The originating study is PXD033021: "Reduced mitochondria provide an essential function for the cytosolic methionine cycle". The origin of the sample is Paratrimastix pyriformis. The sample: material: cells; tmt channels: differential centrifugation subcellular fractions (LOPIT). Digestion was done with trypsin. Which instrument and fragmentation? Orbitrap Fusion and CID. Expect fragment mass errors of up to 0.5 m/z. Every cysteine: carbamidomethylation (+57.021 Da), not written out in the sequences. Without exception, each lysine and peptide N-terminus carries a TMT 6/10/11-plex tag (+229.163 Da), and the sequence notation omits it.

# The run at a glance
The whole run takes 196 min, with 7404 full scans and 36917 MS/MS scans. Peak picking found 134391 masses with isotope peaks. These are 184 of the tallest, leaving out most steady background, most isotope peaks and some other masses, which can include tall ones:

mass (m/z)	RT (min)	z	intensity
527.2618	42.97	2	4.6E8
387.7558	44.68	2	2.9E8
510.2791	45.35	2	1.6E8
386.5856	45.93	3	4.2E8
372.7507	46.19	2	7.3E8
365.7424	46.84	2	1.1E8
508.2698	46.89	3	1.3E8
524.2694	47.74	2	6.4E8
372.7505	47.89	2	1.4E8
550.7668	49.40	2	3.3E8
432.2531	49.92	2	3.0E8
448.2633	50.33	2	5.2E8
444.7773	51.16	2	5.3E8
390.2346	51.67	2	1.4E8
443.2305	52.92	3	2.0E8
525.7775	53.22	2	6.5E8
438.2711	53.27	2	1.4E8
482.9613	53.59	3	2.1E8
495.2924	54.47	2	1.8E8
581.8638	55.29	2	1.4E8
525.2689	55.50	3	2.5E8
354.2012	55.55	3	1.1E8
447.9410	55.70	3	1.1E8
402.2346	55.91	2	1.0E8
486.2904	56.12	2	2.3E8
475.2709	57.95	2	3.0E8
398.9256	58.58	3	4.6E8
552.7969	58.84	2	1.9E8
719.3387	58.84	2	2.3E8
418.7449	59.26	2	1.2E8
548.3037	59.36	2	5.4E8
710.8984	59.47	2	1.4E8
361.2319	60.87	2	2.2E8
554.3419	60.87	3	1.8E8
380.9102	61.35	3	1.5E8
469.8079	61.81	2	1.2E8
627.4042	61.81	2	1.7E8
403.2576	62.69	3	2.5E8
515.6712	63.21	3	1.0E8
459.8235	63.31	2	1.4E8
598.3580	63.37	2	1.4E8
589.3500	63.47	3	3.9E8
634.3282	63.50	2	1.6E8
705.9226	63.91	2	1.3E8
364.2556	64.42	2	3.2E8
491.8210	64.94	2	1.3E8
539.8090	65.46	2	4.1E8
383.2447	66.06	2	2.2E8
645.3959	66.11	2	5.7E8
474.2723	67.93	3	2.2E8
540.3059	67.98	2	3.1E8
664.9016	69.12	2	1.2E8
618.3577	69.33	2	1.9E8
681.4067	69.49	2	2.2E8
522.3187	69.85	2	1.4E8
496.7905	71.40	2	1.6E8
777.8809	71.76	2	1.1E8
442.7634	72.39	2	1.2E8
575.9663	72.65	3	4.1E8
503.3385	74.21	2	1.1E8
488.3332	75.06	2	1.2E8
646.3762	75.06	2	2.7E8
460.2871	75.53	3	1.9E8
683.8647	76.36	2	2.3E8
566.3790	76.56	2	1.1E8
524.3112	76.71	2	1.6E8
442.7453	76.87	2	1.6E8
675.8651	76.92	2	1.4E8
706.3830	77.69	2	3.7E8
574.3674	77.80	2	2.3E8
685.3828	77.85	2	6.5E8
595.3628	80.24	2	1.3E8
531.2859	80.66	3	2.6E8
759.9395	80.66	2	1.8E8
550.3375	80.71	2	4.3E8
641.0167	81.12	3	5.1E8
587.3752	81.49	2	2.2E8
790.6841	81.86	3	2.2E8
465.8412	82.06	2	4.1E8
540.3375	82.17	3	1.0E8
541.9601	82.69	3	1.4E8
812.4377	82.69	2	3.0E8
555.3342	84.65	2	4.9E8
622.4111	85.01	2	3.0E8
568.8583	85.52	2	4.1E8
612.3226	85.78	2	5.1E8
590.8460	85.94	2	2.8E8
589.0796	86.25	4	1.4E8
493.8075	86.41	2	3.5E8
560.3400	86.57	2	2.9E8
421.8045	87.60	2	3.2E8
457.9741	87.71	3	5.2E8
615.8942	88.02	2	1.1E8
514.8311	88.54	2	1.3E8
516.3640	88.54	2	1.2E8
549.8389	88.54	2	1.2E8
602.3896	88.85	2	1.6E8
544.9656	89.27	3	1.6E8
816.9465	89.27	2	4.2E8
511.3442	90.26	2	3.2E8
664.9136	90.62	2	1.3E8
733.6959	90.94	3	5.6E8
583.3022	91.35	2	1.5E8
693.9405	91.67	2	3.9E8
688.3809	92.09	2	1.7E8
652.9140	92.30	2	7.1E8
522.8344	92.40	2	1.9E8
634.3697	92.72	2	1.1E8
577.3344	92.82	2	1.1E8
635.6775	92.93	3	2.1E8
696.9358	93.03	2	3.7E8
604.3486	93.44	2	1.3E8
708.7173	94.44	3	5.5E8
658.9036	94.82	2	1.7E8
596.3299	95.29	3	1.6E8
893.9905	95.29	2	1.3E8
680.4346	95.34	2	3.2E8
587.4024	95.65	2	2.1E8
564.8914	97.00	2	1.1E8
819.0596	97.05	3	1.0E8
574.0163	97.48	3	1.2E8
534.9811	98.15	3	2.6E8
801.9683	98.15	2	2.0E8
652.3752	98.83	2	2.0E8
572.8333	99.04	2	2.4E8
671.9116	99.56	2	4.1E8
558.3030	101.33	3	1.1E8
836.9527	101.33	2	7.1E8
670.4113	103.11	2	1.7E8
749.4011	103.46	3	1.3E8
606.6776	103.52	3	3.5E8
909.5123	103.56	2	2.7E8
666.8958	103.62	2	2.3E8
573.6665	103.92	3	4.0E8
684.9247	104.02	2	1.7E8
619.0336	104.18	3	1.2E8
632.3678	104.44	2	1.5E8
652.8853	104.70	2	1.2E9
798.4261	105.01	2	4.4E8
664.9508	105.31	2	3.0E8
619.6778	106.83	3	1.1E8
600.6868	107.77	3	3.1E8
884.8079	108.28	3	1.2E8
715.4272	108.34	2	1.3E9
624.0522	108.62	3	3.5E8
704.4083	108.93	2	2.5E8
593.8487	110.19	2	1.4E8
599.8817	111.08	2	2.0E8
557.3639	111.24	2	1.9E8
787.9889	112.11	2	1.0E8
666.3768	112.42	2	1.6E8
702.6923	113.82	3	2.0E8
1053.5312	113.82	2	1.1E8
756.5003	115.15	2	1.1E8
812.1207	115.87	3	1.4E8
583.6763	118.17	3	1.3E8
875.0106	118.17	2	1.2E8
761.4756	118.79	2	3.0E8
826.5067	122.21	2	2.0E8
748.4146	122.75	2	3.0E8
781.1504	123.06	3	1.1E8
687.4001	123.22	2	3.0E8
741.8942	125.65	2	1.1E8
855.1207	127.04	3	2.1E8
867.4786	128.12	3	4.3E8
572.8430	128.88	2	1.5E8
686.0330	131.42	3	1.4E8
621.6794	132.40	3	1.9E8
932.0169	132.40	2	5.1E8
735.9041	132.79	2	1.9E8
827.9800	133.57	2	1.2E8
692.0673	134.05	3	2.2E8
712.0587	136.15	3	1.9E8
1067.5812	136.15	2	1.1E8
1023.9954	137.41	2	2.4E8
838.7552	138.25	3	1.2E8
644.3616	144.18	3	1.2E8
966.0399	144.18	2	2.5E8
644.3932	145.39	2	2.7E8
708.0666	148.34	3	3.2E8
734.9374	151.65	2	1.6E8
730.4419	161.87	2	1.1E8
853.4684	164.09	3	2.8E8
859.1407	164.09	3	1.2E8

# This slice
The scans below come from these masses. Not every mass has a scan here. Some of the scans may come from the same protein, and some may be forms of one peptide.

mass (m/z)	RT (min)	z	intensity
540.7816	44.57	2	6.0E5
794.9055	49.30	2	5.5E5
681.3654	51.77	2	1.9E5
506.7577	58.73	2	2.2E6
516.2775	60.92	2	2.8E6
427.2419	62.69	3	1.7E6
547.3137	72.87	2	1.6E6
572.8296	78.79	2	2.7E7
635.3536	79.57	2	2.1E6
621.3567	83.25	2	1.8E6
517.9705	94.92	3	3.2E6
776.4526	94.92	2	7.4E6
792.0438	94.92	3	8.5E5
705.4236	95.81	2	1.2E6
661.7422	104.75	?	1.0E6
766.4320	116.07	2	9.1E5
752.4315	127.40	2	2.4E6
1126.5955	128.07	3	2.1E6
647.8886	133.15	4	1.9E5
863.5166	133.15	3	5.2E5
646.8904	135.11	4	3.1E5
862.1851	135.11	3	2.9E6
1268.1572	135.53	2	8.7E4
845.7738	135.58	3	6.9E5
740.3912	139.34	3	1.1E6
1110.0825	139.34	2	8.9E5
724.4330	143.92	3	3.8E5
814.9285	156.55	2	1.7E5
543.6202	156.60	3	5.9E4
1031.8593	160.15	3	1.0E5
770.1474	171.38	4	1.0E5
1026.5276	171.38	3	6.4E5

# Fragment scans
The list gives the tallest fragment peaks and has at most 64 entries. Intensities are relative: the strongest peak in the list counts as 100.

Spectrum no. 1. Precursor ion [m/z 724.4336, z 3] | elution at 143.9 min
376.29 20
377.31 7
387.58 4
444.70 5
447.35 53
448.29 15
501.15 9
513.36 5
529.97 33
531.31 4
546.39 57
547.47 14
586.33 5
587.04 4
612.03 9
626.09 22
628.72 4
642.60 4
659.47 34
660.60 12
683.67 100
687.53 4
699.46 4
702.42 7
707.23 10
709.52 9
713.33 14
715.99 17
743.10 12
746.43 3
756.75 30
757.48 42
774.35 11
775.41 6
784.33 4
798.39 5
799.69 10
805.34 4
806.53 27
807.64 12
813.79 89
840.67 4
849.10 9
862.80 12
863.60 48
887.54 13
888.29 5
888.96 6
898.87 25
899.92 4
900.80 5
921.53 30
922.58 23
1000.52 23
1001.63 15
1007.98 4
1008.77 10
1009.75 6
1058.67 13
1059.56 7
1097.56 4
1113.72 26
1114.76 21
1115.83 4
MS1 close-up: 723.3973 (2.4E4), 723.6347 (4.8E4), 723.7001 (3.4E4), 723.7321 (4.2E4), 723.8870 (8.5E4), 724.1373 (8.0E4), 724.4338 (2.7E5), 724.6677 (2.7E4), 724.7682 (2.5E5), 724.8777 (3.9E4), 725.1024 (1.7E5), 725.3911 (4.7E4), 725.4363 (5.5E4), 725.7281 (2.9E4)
Peak assignments: 376.29: y1, 377.31: y1 13C, 447.35: y2, 448.29: y2 13C, 501.15: b7++, 513.36: b3-H2O, 529.97: y7++, 531.31: b3, 546.39: y3, 547.47: y3 13C, 586.33: y8++, 626.09: b9++, 659.47: y4, 660.60: y4 13C, 683.67: b10++, 699.46: y10++, 746.43: a5, 756.75: b11++, 774.35: b5, 775.41: b5 13C, 806.53: y5, 807.64: y5 13C, 813.79: b12++, 887.54: b6, 898.87: b14++, 921.53: y6, 1000.52: b7, 1001.63: b7 13C, 1058.67: y7, 1059.56: y7 13C, 1113.72: b8, 1114.76: b8 13C
Putative peptide: STLNELLLHDFLVAK - very high, 99%
Protein: Oligoendopeptidase F (PAPYR_8097, A0ABQ8UG04)

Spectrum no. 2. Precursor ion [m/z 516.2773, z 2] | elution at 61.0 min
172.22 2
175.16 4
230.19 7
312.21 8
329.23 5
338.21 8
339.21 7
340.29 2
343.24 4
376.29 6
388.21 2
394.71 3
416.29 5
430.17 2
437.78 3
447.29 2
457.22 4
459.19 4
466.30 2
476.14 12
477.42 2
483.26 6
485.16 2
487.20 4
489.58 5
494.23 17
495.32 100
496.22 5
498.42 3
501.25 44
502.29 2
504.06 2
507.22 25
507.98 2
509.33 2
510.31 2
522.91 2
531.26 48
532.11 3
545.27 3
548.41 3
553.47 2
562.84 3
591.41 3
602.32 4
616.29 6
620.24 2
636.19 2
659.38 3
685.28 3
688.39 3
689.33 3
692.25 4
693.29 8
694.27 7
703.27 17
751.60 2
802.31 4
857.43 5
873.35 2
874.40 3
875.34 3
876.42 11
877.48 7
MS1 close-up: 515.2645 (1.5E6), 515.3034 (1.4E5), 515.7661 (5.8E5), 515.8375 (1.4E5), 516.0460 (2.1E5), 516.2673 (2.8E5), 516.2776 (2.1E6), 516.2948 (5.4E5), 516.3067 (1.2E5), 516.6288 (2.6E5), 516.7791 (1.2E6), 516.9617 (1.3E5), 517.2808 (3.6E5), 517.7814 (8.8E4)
Peak assignments: 175.16: y1, 312.21: y3-NH3, 329.23: y3, 388.21: a1, 416.29: b1, 430.17: y4, 483.26: y5-H2O, 501.25: y5, 502.29: y5 13C, 507.22: parent-H2O++, 531.26: b2, 532.11: b2 13C, 602.32: b3, 616.29: y6, 685.28: b4-H2O, 703.27: b4, 857.43: b6
Putative peptide: WDATPGR - moderate, 70%; or something unlisted - very low, 30%
Protein: Splicing factor 3B subunit 1 (PAPYR_8983, A0ABQ8UF48), if the peptide is right

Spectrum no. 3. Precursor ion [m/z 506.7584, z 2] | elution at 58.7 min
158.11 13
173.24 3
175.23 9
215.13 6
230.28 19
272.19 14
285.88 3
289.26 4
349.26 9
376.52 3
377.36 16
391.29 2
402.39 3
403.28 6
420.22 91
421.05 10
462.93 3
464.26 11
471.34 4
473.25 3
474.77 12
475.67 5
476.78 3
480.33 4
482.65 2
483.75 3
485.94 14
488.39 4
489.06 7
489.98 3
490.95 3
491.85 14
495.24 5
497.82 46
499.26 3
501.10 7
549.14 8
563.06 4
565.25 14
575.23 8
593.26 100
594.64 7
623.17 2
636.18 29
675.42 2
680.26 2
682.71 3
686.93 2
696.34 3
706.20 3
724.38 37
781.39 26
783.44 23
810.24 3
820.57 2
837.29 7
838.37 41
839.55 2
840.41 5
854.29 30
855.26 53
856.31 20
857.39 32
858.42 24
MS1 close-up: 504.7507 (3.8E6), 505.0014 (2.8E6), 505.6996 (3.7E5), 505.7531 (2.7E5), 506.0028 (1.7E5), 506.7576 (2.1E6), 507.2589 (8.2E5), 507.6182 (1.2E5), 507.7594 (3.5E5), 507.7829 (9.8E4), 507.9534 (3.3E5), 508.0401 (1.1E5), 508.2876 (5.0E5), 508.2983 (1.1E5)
Peak assignments: 158.11: y1-NH3, 175.23: y1, 215.13: y2-NH3, 272.19: y3-NH3, 289.26: y3, 349.26: a1, 377.36: b1, 403.28: y4-NH3, 420.22: y4, 421.05: y4 13C, 464.26: b2, 497.82: parent-H2O++, 549.14: y5, 565.25: a3, 575.23: b3-H2O, 593.26: b3, 636.18: y6, 696.34: a4, 724.38: b4, 781.39: b5, 838.37: b6, 839.55: b6 13C
Putative peptide: FSEMGGR - very high, 99%
Protein: RNA helicase (PAPYR_3459, A0ABQ8UQV3)

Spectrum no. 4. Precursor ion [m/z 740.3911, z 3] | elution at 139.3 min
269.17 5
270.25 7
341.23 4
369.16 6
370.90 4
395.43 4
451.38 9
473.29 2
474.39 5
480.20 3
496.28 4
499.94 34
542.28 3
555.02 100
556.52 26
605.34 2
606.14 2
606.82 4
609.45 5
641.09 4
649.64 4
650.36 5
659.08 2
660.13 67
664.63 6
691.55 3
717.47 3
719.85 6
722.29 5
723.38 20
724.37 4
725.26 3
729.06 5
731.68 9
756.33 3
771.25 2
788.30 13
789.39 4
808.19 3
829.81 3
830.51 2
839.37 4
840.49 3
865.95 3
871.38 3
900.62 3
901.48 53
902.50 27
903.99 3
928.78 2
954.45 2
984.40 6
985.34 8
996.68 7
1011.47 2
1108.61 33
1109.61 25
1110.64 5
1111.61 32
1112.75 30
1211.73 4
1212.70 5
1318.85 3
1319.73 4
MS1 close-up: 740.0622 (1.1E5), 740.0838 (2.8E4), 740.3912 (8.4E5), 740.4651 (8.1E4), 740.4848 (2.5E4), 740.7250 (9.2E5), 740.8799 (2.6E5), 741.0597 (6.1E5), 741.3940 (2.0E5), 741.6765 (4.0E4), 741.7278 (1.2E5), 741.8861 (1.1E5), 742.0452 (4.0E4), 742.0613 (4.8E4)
Peak assignments: 451.38: b6++, 499.94: b7++, 542.28: y4, 555.02: y10++, 556.52: b8++, 660.13: y12++, 723.38: y6-NH3, 724.37: y6-NH3 13C, 731.68: b12-H2O++, 788.30: b5, 789.39: b5 13C, 901.48: b6, 902.50: b6 13C, 954.45: y8, 1011.47: y9, 1108.61: y10, 1109.61: y10 13C, 1111.61: b8, 1318.85: y12
Putative peptide: TIDNDLPLPGDVPTFGYR - very high, 99%
Protein: Pyrophosphate--fructose 6-phosphate 1-phosphotransferase (PAPYR_9092, A0ABQ8UDD2)

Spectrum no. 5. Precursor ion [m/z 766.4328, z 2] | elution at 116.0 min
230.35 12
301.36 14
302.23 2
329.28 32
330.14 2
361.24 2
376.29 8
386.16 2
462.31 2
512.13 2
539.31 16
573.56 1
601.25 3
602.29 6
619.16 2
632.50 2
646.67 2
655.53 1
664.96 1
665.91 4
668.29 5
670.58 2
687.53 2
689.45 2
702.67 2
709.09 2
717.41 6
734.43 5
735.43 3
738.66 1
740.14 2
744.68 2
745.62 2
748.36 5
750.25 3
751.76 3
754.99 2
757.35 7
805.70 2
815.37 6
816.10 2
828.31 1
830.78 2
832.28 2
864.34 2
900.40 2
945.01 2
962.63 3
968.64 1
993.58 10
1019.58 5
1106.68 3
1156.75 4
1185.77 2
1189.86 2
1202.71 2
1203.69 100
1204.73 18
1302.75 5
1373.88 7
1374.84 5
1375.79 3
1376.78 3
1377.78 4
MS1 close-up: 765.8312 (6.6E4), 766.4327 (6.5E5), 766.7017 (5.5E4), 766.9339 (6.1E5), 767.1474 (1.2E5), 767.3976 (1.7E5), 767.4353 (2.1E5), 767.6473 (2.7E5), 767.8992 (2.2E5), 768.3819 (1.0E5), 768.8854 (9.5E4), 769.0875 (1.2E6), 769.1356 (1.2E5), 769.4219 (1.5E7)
Peak assignments: 301.36: a1, 329.28: b1, 376.29: y1, 539.31: y2, 602.29: y8++, 668.29: y3, 689.45: a5, 717.41: b5, 815.37: y4, 962.63: y5, 993.58: b7, 1019.58: y6, 1106.68: y7, 1156.75: b8, 1185.77: y8-H2O, 1203.69: y8, 1204.73: y8 13C
Putative peptide: VPSGFFEYK - very high, 99%
Protein: CBM20 domain-containing protein (PAPYR_6233, A0ABQ8UMY8)

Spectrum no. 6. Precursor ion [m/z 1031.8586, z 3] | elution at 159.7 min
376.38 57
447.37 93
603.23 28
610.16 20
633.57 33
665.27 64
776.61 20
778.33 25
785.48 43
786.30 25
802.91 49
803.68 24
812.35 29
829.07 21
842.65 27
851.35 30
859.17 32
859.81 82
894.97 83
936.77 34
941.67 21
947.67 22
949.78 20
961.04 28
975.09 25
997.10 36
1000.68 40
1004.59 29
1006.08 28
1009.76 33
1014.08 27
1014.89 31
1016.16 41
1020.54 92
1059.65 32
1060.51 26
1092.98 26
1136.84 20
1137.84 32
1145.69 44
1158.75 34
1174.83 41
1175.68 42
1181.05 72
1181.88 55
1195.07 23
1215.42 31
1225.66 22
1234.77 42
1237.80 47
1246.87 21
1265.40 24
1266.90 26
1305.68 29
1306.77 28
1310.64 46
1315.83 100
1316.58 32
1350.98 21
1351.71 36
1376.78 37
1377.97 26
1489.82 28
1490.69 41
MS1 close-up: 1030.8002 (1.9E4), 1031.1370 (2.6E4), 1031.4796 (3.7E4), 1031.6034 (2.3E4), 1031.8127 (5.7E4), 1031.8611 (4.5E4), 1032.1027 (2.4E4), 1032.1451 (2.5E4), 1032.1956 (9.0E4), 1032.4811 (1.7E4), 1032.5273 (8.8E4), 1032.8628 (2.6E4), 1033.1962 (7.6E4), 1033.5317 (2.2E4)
Peak assignments: 665.27: y5, 778.33: y6, 802.91: b12++, 859.81: b13++, 894.97: b14++, 1004.59: b7, 1059.65: y9, 1060.51: y9 13C, 1158.75: b19++, 1174.83: y10, 1215.42: b20++, 1305.68: y11, 1306.77: y11 13C, 1376.78: y12, 1377.97: y12 13C, 1489.82: y13
Putative peptide: ISAETSWM[Oxidation]NPELLAMDPAILAQYQR - high, 90%
Protein: Oligoendopeptidase F (PAPYR_8097, A0ABQ8UG04)

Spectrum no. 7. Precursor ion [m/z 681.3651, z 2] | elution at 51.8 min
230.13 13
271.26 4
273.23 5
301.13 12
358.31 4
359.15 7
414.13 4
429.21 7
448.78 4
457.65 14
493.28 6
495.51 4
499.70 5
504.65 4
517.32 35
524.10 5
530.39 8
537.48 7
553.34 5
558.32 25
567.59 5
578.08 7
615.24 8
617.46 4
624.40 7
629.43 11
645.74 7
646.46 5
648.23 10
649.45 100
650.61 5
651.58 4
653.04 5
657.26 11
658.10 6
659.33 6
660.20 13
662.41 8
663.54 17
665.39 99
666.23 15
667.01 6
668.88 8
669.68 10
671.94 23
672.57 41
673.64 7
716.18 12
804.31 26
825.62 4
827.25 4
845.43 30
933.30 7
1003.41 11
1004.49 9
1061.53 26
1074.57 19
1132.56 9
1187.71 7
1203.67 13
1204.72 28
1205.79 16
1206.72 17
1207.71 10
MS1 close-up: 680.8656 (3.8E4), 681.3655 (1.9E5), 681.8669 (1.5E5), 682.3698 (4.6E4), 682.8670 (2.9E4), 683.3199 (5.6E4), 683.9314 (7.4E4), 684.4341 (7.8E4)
Peak assignments: 271.26: y2-NH3, 273.23: a1, 301.13: b1, 358.31: b2, 359.15: y3, 429.21: b3, 517.32: y5, 530.39: a4, 558.32: b4, 629.43: b5, 646.46: y6, 672.57: parent-H2O++, 716.18: b6 or y7-NH3, 804.31: y8, 845.43: b7, 1003.41: b9, 1061.53: y11, 1074.57: b10, 1187.71: b11
Putative peptide: AGAEASESAALR - very high, 99%
Protein: Armadillo-type fold (PAPYR_6159, A0ABQ8UIE4)

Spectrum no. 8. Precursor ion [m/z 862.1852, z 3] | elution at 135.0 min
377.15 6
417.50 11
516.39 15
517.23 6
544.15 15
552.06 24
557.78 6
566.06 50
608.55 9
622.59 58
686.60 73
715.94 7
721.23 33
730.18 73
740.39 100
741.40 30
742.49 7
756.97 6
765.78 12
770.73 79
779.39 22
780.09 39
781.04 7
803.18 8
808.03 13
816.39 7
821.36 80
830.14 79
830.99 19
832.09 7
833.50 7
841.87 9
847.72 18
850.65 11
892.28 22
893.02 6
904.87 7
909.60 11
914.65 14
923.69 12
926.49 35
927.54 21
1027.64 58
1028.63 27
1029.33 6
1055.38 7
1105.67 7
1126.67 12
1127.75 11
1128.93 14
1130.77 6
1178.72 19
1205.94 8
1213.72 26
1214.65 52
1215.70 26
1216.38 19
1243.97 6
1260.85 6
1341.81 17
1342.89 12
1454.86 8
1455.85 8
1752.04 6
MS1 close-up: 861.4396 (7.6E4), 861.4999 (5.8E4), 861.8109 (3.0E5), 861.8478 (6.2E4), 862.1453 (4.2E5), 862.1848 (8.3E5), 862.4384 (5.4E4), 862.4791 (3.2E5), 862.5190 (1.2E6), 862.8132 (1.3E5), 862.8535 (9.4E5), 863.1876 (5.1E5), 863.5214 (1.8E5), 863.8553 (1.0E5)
Peak assignments: 377.15: b1, 417.50: b3++, 516.39: b5++, 544.15: y5, 566.06: b6++, 622.59: b7++, 686.60: b8++, 721.23: b9-H2O++, 730.18: b9++, 740.39: y7, 741.40: y7 13C, 770.73: b10-H2O++, 779.39: b10++, 830.14: b11++, 833.50: b3, 909.60: y8-NH3, 926.49: y8, 927.54: y8 13C, 1027.64: y9, 1028.63: y9 13C, 1055.38: y17++, 1126.67: y10, 1130.77: b6, 1205.94: b18++, 1213.72: y11, 1243.97: b7, 1341.81: y12, 1342.89: y12 13C, 1454.86: y13, 1455.85: y13 13C, 1752.04: y16
Putative peptide: FVKPTVIQSVTWPVALQGR - very high, 99%
Protein: RNA helicase (PAPYR_3459, A0ABQ8UQV3)

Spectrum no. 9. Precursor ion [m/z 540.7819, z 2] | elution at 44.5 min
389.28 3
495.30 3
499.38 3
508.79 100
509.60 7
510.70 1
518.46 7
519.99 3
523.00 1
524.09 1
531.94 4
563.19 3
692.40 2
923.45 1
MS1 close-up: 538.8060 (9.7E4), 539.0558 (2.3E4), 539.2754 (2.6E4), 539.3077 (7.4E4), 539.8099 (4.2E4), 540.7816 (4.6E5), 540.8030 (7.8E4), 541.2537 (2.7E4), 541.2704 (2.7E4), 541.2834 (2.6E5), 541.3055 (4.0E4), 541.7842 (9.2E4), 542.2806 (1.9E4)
Peak assignments: 389.28: y3, 518.46: y4, 531.94: parent-H2O++, 563.19: b3, 692.40: b4
Putative peptide: M[Oxidation]ADELTR - high, 90%
Protein: RNA helicase (PAPYR_3459, A0ABQ8UQV3)

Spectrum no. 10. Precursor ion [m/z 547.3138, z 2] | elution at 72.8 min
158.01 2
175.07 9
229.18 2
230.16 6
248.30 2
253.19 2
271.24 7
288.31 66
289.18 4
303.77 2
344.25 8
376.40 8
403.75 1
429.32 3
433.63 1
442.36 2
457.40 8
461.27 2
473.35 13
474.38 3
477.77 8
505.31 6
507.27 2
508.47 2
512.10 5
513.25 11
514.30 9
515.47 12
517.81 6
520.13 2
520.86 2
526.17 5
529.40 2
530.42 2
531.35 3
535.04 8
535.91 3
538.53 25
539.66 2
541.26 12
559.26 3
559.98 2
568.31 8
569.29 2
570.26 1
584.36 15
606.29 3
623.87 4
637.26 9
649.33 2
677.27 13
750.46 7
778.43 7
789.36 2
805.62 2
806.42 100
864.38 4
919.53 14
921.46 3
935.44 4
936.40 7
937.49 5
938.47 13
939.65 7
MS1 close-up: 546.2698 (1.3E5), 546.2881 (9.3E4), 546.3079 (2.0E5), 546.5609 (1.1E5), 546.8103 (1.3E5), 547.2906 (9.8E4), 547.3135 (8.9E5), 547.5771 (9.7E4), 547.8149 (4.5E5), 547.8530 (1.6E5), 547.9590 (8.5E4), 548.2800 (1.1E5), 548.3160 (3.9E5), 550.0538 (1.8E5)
Peak assignments: 158.01: y1-NH3, 175.07: y1, 271.24: y2-NH3, 288.31: y2, 344.25: b1, 429.32: a2, 457.40: b2, 514.30: b3, 538.53: parent-H2O++, 637.26: y5, 677.27: b4, 750.46: y6, 778.43: a5, 789.36: b5-NH3, 806.42: b5, 919.53: b6
Putative peptide: NIGYELR - high, 85%; or something unlisted - very low, 15%
Protein: Pyrophosphate--fructose 6-phosphate 1-phosphotransferase (PAPYR_9092, A0ABQ8UDD2)

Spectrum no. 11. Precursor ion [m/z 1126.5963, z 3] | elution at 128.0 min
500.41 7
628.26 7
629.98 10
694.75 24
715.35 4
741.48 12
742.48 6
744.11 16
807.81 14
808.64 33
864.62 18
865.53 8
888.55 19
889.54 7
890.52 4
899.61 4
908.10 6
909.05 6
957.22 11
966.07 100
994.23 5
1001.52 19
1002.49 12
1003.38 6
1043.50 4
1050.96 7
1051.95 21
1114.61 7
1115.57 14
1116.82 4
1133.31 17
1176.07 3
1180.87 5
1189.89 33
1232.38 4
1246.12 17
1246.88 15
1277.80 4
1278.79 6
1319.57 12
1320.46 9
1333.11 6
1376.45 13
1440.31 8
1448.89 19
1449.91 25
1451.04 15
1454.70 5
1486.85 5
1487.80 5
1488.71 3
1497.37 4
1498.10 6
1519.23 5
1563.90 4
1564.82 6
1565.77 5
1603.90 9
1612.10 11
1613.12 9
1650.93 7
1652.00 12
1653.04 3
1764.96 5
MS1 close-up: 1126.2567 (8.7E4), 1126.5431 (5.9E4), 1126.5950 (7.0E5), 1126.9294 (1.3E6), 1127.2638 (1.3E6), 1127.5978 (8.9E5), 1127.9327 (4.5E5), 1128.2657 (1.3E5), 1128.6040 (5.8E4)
Peak assignments: 500.41: y4, 628.26: y5, 629.98: b7++, 694.75: b8++, 715.35: b4, 741.48: y6, 742.48: y6 13C, 744.11: b9++, 807.81: b10++, 864.62: b11++, 888.55: y7, 889.54: y7 13C, 908.10: b12++, 994.23: b14++, 1001.52: y8, 1002.49: y8 13C, 1051.95: y18-H2O++ or y18-NH3++, 1114.61: y9, 1246.12: b18++, 1277.80: y10, 1319.57: b19++, 1448.89: y12, 1486.85: b9, 1487.80: b9 13C, 1563.90: y13, 1650.93: y14
Putative peptide: IENEKGEEVQLSDGNYILFLQNPNR - very high, 99%
Protein: Oligoendopeptidase F (PAPYR_8097, A0ABQ8UG04)

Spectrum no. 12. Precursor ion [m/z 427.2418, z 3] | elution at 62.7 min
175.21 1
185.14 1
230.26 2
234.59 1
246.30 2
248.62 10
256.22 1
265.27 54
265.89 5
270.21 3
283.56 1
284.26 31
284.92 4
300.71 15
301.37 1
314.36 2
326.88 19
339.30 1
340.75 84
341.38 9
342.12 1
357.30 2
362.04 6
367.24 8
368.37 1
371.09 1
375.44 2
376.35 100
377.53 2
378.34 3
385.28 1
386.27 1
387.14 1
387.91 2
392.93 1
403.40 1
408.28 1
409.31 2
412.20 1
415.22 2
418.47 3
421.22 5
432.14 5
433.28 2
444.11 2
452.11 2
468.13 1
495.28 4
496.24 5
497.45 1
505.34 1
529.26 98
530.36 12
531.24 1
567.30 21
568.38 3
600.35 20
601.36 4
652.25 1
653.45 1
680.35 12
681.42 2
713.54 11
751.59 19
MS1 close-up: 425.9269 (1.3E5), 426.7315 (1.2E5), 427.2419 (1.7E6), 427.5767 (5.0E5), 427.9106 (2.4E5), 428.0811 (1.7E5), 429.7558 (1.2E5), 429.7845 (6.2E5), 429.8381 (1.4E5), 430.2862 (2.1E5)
Peak assignments: 248.62: b2++, 265.27: y4++, 284.26: b3++, 300.71: y5++, 340.75: b4++, 367.24: b1, 368.37: b1 13C, 376.35: b5++, 421.22: parent-H2O+++, 432.14: y3, 433.28: y3 13C, 496.24: b2, 529.26: y4, 530.36: y4 13C, 567.30: b3, 568.38: b3 13C, 600.35: y5, 601.36: y5 13C, 680.35: b4, 681.42: b4 13C, 713.54: y6
Putative peptide: HEALAPWAR - very high, 99%
Protein: Oligoendopeptidase F (PAPYR_8097, A0ABQ8UG04)

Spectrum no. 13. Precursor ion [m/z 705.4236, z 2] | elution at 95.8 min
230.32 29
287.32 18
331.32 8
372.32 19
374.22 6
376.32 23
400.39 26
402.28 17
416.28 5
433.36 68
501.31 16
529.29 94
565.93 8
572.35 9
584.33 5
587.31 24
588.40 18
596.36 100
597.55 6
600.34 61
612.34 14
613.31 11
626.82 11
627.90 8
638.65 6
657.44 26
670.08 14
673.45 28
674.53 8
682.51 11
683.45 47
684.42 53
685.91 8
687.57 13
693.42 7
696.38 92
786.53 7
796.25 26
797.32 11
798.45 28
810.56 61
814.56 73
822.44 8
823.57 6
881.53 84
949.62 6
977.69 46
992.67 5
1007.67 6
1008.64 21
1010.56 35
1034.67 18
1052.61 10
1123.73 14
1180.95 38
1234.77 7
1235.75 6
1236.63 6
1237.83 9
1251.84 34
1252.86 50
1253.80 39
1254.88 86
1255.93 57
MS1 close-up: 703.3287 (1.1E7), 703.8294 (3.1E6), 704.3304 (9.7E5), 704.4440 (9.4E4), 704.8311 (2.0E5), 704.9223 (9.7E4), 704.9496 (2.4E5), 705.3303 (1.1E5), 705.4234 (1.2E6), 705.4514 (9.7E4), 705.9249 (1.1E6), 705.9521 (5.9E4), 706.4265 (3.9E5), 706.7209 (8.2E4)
Peak assignments: 287.32: b1, 372.32: a2, 376.32: y1, 400.39: b2, 416.28: y2-NH3, 433.36: y2, 501.31: a3, 529.29: b3, 572.35: a4, 596.36: y3, 597.55: y3 13C, 600.34: b4, 673.45: a5, 683.45: b5-H2O, 696.38: parent-H2O++, 786.53: a6, 810.56: y5, 814.56: b6, 881.53: y6, 949.62: a7, 977.69: b7, 992.67: y7-H2O, 1010.56: y7, 1034.67: b8, 1123.73: y8
Putative peptide: GLEATLYGK - very high, 99%
Protein: Armadillo-type fold (PAPYR_6159, A0ABQ8UIE4)

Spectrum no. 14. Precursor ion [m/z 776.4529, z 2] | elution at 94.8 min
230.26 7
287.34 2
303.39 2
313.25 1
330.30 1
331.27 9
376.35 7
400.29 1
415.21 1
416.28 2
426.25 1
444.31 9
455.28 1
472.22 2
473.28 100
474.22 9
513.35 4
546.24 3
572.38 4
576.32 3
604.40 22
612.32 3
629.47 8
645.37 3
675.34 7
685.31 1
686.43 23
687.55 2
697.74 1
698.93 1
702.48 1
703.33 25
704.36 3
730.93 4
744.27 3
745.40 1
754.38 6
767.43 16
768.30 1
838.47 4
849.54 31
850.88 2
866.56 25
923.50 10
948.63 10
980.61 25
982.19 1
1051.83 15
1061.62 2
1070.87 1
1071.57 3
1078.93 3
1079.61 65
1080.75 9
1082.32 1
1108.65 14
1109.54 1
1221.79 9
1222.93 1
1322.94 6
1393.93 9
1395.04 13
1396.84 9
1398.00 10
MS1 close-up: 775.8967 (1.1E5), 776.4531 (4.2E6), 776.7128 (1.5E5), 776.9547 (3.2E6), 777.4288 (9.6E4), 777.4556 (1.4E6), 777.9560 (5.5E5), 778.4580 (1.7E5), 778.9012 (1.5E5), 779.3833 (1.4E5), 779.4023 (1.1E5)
Peak assignments: 331.27: b1, 376.35: y1, 444.31: b2, 473.28: y2, 474.22: y2 13C, 572.38: y3, 576.32: a3, 604.40: b3, 612.32: y4-NH3, 629.47: y4, 675.34: a4, 686.43: y5, 687.55: y5 13C, 703.33: b4, 704.36: b4 13C, 767.43: parent-H2O++, 838.47: a5, 849.54: y6, 866.56: b5, 923.50: b6, 948.63: y7, 980.61: b7, 1061.62: b8-H2O, 1079.61: b8, 1080.75: b8 13C, 1108.65: y8, 1109.54: y8 13C, 1221.79: y9, 1222.93: y9 13C
Putative peptide: TLCVYGGVPK - very high, 99%
Protein: RNA helicase (PAPYR_3459, A0ABQ8UQV3)

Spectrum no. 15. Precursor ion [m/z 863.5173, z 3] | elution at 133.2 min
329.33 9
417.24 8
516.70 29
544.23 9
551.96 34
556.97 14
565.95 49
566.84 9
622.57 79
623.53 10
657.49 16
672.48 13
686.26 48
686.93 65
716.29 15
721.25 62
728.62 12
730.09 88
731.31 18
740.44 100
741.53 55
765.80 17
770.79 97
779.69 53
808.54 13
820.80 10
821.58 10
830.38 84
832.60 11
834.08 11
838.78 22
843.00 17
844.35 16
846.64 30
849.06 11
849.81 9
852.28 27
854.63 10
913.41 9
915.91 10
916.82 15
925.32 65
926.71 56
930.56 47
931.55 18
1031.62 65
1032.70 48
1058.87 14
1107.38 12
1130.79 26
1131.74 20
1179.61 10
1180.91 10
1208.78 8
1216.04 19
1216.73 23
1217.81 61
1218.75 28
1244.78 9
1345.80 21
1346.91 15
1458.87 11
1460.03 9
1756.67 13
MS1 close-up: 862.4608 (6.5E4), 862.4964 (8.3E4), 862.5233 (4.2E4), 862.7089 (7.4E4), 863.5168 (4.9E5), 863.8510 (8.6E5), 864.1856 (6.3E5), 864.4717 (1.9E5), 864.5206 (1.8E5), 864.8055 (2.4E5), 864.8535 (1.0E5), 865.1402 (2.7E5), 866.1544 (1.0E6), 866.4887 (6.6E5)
Compared with scan 8, the neutral mass is about 4.00 Da heavier. The peaks in common include scan 8's b3++, b7++, b8++, y5 and y7. Shifted by that mass: scan 8's y8 to 930.56, y11 to 1217.81, y12 to 1345.80.
Peak assignments: 417.24: b3++, 516.70: y9++ or b5++, 544.23: y5, 556.97: y10-H2O++ or b6-H2O++, 565.95: y10++ or b6++, 622.57: b7++, 686.93: b8++, 730.09: y13++ or b9++, 740.44: y7, 741.53: y7 13C, 779.69: y14++ or b10++, 830.38: b11++ or y15++, 925.32: b12++, 930.56: y8, 931.55: y8 13C, 1031.62: y9 or b5, 1058.87: b15++, 1130.79: b6 or y10, 1179.61: b17++, 1217.81: y11, 1218.75: y11 13C, 1345.80: y12, 1346.91: y12 13C, 1458.87: y13 or b9
Putative peptide: FVKPTVIQSVTW[Trp->Kynurenin]PVALQGR - high, 85%; or something unlisted - very low, 15%
Protein: RNA helicase (PAPYR_3459, A0ABQ8UQV3)

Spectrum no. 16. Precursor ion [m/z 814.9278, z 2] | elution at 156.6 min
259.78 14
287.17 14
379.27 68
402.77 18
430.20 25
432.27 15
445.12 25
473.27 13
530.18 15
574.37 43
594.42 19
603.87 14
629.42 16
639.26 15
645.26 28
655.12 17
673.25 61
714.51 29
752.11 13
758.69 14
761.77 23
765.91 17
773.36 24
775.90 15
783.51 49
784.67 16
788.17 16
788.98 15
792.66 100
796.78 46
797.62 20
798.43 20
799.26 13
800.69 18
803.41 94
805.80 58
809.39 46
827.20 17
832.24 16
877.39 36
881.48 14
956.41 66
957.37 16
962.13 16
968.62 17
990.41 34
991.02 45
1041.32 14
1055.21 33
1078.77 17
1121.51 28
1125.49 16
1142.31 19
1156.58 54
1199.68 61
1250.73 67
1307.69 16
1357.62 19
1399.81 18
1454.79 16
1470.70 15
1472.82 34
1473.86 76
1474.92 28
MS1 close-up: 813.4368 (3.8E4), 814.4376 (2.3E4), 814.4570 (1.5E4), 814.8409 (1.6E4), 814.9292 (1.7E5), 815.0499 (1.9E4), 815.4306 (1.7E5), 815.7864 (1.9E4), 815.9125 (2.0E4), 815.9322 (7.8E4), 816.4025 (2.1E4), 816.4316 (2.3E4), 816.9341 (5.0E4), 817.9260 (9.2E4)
Peak assignments: 287.17: b1, 379.27: y3, 445.12: a2, 473.27: b2, 574.37: b3, 639.26: y5, 645.26: a4, 673.25: b4, 752.11: y6, 805.80: parent-H2O++, 809.39: y7, 877.39: b6, 956.41: y8, 957.37: y8 13C, 990.41: b7, 1055.21: y9, 1121.51: b8, 1156.58: y10, 1250.73: b9, 1307.69: b10, 1454.79: b11
Putative peptide: GWTVFGIMEGFR - very high, 99%
Protein: Pyrophosphate--fructose 6-phosphate 1-phosphotransferase (PAPYR_9092, A0ABQ8UDD2)

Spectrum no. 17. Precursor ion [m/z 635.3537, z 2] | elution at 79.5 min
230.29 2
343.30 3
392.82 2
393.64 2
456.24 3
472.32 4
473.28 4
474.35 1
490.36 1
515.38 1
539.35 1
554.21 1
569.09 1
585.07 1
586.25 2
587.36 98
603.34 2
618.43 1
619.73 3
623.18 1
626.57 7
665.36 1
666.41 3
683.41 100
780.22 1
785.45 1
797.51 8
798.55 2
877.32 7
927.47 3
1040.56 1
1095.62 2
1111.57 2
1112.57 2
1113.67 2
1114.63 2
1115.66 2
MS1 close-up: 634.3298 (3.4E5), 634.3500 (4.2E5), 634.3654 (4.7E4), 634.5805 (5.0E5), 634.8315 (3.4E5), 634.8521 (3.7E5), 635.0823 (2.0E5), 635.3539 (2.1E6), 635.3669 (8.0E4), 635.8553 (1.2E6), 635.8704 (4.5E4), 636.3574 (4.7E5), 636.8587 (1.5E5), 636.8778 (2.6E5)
Peak assignments: 343.30: b1, 456.24: y4-NH3, 472.32: b2, 587.36: b3, 626.57: parent-H2O++, 683.41: y6, 797.51: b5, 927.47: y8, 1095.62: b8
Putative peptide: LEDPLPSNR - very high, 99%
Protein: Armadillo-type fold (PAPYR_6159, A0ABQ8UIE4)

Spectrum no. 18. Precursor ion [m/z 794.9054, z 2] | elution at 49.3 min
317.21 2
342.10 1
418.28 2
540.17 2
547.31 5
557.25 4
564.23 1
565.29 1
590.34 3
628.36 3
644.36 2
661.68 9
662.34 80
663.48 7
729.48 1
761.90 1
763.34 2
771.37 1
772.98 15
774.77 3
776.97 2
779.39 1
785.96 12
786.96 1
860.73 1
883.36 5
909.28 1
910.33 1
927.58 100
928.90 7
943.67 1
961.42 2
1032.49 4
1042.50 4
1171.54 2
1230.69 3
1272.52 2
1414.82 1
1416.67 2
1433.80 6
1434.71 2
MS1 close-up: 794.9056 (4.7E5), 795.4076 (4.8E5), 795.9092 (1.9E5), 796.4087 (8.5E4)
Peak assignments: 317.21: b1, 418.28: b2, 547.31: b3, 557.25: y5, 628.36: y6, 644.36: b4-H2O, 662.34: b4, 663.48: b4 13C, 785.96: parent-H2O++, 927.58: y9, 961.42: b7, 1032.49: b8, 1042.50: y10, 1230.69: b10
Putative peptide: STEDPTTAPTPSR - very high, 99%
Protein: Splicing factor 3B subunit 1 (PAPYR_8983, A0ABQ8UF48)

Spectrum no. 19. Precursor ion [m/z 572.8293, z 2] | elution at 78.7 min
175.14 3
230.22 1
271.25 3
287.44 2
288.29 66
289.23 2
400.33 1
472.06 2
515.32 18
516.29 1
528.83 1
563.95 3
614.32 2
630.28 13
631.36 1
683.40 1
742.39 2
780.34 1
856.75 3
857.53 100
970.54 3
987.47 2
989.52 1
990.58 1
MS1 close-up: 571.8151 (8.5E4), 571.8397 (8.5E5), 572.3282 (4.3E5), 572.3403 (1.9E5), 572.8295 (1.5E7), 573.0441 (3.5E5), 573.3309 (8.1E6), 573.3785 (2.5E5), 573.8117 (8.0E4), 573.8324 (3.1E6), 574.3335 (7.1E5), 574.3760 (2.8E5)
Peak assignments: 175.14: y1, 271.25: y2-NH3, 288.29: y2, 515.32: b3, 516.29: b3 13C, 563.95: parent-H2O++, 630.28: y5, 631.36: y5 13C, 857.53: b6, 970.54: b7
Putative peptide: GIDVQDIR - very high, 99%
Protein: RNA helicase (PAPYR_3459, A0ABQ8UQV3)

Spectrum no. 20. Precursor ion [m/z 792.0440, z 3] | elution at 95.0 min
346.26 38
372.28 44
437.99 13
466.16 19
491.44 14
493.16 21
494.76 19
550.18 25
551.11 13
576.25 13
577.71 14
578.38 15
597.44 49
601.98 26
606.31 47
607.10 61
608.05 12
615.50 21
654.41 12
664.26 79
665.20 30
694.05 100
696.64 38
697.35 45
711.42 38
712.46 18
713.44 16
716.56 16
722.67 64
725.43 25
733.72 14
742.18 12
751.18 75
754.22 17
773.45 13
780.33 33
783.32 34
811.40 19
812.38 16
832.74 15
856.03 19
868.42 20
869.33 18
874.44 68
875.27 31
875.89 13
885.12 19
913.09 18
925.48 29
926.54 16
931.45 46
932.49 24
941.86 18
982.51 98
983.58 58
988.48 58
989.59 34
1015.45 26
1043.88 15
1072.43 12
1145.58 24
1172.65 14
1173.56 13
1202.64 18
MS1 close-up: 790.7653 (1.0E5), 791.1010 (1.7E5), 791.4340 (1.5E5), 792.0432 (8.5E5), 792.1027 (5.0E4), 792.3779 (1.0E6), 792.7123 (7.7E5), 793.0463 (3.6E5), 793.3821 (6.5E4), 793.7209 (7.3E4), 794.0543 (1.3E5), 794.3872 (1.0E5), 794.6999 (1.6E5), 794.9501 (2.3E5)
Peak assignments: 346.26: y4, 372.28: b2, 493.16: y5, 550.18: y6, 597.44: b4, 601.98: y14++, 606.31: b12-H2O++, 615.50: b12++, 654.41: b5, 664.26: y8, 665.20: y8 13C, 694.05: y16++, 711.42: b6, 712.46: b6 13C, 716.56: b14-H2O++, 722.67: y17++, 725.43: b14++, 751.18: y18++, 754.22: b15++, 773.45: b16-H2O++, 811.40: y9, 856.03: b17++, 868.42: y10, 874.44: b7, 875.27: b7 13C, 913.09: b19++, 925.48: y11, 926.54: y11 13C, 931.45: b8, 932.49: b8 13C, 982.51: y12, 983.58: y12 13C, 988.48: b9, 989.59: b9 13C, 1015.45: b21++, 1145.58: y13, 1172.65: b11, 1202.64: y14
Putative peptide: AAPQGGYGGPSGYGGGFGGGFGGGR - very high, 99%
Protein: RNA helicase (PAPYR_3459, A0ABQ8UQV3)

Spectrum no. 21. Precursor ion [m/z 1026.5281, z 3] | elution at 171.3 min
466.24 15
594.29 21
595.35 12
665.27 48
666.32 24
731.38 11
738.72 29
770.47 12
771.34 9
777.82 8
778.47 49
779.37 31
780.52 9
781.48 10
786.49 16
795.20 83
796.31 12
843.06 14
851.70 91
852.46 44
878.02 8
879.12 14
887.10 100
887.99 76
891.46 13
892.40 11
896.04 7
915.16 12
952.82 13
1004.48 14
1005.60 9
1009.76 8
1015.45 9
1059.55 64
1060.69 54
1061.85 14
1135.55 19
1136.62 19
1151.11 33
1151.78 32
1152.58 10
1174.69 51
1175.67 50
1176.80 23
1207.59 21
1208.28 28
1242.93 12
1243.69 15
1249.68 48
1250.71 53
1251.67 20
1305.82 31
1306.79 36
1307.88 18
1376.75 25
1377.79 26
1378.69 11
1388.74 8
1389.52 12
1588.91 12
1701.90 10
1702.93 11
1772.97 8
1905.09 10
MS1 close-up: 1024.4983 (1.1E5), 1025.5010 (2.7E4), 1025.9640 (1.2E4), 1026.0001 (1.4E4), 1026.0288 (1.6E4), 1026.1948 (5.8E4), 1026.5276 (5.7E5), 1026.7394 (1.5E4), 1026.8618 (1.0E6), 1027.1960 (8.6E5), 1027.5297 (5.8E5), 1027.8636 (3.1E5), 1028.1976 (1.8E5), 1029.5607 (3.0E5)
Relative to scan 6, the neutral mass is about 15.99 Da lighter. Shared peaks include that scan's b7, y5, y6, y9, y10, y11 and y12. Moved by the same mass, divided by the ion's charge: scan 6's b12++ to 795.20, b13++ to 851.70, b14++ to 887.10, b20++ to 1207.59.
Peak assignments: 466.24: y3, 594.29: y4, 665.27: y5, 666.32: y5 13C, 731.38: b5, 778.47: y6, 779.37: y6 13C, 795.20: b12++, 851.70: b13++, 878.02: b14-H2O++, 887.10: b14++, 891.46: y7, 915.16: y16++, 952.82: b15++, 1004.48: b7, 1005.60: b7 13C, 1059.55: y9, 1060.69: y9 13C, 1135.55: b8, 1174.69: y10, 1207.59: b20++, 1242.93: b21++, 1249.68: b9, 1305.82: y11, 1306.79: b22++, 1376.75: y12, 1377.79: y12 13C, 1588.91: b12, 1701.90: b13, 1702.93: b13 13C, 1772.97: b14
Putative peptide: ISAETSWMNPELLAMDPAILAQYQR - very high, 99%
Protein: Oligoendopeptidase F (PAPYR_8097, A0ABQ8UG04)

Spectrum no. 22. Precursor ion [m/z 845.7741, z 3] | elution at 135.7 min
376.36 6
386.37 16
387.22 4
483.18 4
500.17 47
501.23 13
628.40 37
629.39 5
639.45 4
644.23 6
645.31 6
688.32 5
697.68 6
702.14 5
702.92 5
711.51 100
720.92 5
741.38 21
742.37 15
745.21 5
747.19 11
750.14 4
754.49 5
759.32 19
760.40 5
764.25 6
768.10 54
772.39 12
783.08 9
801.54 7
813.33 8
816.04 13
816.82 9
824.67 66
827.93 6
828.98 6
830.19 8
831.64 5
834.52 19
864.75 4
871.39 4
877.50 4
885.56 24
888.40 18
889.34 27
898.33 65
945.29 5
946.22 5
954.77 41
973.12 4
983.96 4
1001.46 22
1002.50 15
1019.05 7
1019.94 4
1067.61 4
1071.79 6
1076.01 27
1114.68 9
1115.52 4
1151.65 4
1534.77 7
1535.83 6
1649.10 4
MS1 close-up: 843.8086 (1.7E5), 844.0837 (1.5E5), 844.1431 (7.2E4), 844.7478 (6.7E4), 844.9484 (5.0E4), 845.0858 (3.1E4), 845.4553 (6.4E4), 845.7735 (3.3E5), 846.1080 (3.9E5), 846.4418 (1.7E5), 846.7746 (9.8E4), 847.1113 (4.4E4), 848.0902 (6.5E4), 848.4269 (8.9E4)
Relative to scan 11, the neutral mass is about 842.47 Da lighter. Recurring here: scan 11's y4, y5, y6, y7, y8 and y9. Moved by the same mass, divided by the ion's charge: scan 11's b9 to 644.23 (b4 here), b18++ to 824.67 (b13++ here), b19++ to 898.33 (b14++ here).
Peak assignments: 386.37: y3, 387.22: y3 13C, 483.18: y4-NH3, 500.17: y4, 501.23: y4 13C, 628.40: y5, 629.39: y5 13C, 639.45: y10++, 644.23: b4, 711.51: b11++, 741.38: y6, 754.49: b5-H2O, 759.32: b12-H2O++ or b12-NH3++, 768.10: b12++, 772.39: b5, 824.67: b13++, 871.39: y7-NH3, 885.56: b6, 888.40: y7, 889.34: b14-H2O++ or b14-NH3++, 898.33: b14++, 954.77: b15++, 1001.46: y8, 1002.50: y8 13C, 1076.01: b17++, 1114.68: y9, 1115.52: y9 13C, 1534.77: b12, 1535.83: b12 13C
Putative peptide: GEEVQLSDGNYILFLQNPNR - very high, 99%
Protein: Oligoendopeptidase F (PAPYR_8097, A0ABQ8UG04)

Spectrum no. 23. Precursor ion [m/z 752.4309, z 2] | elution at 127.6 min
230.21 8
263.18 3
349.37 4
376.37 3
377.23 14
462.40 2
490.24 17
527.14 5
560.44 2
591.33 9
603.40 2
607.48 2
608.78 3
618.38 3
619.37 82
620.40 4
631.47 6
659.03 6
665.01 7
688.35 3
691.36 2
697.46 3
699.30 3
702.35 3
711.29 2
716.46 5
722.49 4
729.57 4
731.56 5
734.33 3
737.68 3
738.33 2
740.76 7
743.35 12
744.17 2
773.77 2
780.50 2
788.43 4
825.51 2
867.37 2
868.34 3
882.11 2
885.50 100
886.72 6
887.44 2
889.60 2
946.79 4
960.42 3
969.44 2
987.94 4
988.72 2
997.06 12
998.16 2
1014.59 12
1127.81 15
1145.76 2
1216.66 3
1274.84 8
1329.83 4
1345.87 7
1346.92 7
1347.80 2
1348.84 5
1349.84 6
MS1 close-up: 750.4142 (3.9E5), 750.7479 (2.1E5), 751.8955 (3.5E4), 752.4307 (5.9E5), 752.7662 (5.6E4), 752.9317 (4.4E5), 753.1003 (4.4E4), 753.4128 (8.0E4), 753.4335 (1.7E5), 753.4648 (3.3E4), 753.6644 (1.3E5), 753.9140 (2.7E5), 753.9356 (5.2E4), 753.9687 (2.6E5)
Peak assignments: 349.37: a1, 377.23: b1, 462.40: a2, 490.24: b2, 591.33: a3, 619.37: b3, 620.40: b3 13C, 688.35: a4, 691.36: y6, 716.46: b4, 743.35: parent-H2O++, 788.43: y7, 885.50: y8, 960.42: b6, 1014.59: y9, 1127.81: y10 or b8-H2O, 1216.66: b9, 1329.83: b10
Putative peptide: FLEPPFGQALR - very high, 99%
Protein: CBM20 domain-containing protein (PAPYR_6233, A0ABQ8UMY8)

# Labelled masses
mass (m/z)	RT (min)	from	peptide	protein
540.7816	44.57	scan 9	M[Oxidation]ADELTR	RNA helicase (A0ABQ8UQV3)
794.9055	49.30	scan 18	STEDPTTAPTPSR	Splicing factor 3B subunit 1 (A0ABQ8UF48)
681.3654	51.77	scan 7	AGAEASESAALR	Armadillo-type fold (A0ABQ8UIE4)
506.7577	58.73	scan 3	FSEMGGR	RNA helicase (A0ABQ8UQV3)
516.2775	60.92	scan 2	WDATPGR (uncertain)	Splicing factor 3B subunit 1 (A0ABQ8UF48), if the peptide is right
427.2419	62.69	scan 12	HEALAPWAR	Oligoendopeptidase F (A0ABQ8UG04)
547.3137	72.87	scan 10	NIGYELR	Pyrophosphate--fructose 6-phosphate 1-phosphotransferase (A0ABQ8UDD2)
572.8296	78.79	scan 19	GIDVQDIR	RNA helicase (A0ABQ8UQV3)
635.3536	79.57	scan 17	LEDPLPSNR	Armadillo-type fold (A0ABQ8UIE4)
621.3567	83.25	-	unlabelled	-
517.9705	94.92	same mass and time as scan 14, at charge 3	TLCVYGGVPK	RNA helicase (A0ABQ8UQV3)
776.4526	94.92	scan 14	TLCVYGGVPK	RNA helicase (A0ABQ8UQV3)
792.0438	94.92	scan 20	AAPQGGYGGPSGYGGGFGGGFGGGR	RNA helicase (A0ABQ8UQV3)
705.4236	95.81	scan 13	GLEATLYGK	Armadillo-type fold (A0ABQ8UIE4)
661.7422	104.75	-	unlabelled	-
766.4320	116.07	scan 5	VPSGFFEYK	CBM20 domain-containing protein (A0ABQ8UMY8)
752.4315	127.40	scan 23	FLEPPFGQALR	CBM20 domain-containing protein (A0ABQ8UMY8)
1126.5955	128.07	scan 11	IENEKGEEVQLSDGNYILFLQNPNR	Oligoendopeptidase F (A0ABQ8UG04)
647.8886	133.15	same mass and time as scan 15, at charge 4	FVKPTVIQSVTW[Trp->Kynurenin]PVALQGR	RNA helicase (A0ABQ8UQV3)
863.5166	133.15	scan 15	FVKPTVIQSVTW[Trp->Kynurenin]PVALQGR	RNA helicase (A0ABQ8UQV3)
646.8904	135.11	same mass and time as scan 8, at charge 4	FVKPTVIQSVTWPVALQGR	RNA helicase (A0ABQ8UQV3)
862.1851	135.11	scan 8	FVKPTVIQSVTWPVALQGR	RNA helicase (A0ABQ8UQV3)
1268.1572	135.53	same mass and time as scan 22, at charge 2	GEEVQLSDGNYILFLQNPNR	Oligoendopeptidase F (A0ABQ8UG04)
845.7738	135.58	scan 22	GEEVQLSDGNYILFLQNPNR	Oligoendopeptidase F (A0ABQ8UG04)
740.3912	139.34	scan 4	TIDNDLPLPGDVPTFGYR	Pyrophosphate--fructose 6-phosphate 1-phosphotransferase (A0ABQ8UDD2)
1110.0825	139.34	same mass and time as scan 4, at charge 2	TIDNDLPLPGDVPTFGYR	Pyrophosphate--fructose 6-phosphate 1-phosphotransferase (A0ABQ8UDD2)
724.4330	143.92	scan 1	STLNELLLHDFLVAK	Oligoendopeptidase F (A0ABQ8UG04)
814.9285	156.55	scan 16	GWTVFGIMEGFR	Pyrophosphate--fructose 6-phosphate 1-phosphotransferase (A0ABQ8UDD2)
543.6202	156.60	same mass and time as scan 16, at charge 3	GWTVFGIMEGFR	Pyrophosphate--fructose 6-phosphate 1-phosphotransferase (A0ABQ8UDD2)
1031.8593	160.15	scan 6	ISAETSWM[Oxidation]NPELLAMDPAILAQYQR	Oligoendopeptidase F (A0ABQ8UG04)
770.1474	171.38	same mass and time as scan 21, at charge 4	ISAETSWMNPELLAMDPAILAQYQR	Oligoendopeptidase F (A0ABQ8UG04)
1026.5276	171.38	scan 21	ISAETSWMNPELLAMDPAILAQYQR	Oligoendopeptidase F (A0ABQ8UG04)

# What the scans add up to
- Scans 1, 6, 11, 12, 21 and 22: 5 peptides of Oligoendopeptidase F (PAPYR_8097, A0ABQ8UG04). These scans cover residues 103-136, 184-208 and 419-433 of its 629 residues.
- Scans 3, 8, 9, 14, 15, 19 and 20: 6 peptides of RNA helicase (PAPYR_3459, A0ABQ8UQV3). These scans cover residues 75-99, 185-203, 269-278, 423-429, 474-481 and 544-550 of its 647 residues.
- Scans 4, 10 and 16: 3 peptides of Pyrophosphate--fructose 6-phosphate 1-phosphotransferase (PAPYR_9092, A0ABQ8UDD2). These scans cover residues 53-64, 153-170 and 322-328 of its 517 residues.
- Scans 5 and 23: 2 peptides of CBM20 domain-containing protein (PAPYR_6233, A0ABQ8UMY8). These scans cover residues 48-56 and 245-255 of its 297 residues.
- Scans 7, 13 and 17: 3 peptides of Armadillo-type fold (PAPYR_6159, A0ABQ8UIE4). These scans cover residues 425-433, 1487-1495 and 1595-1606 of its 1738 residues.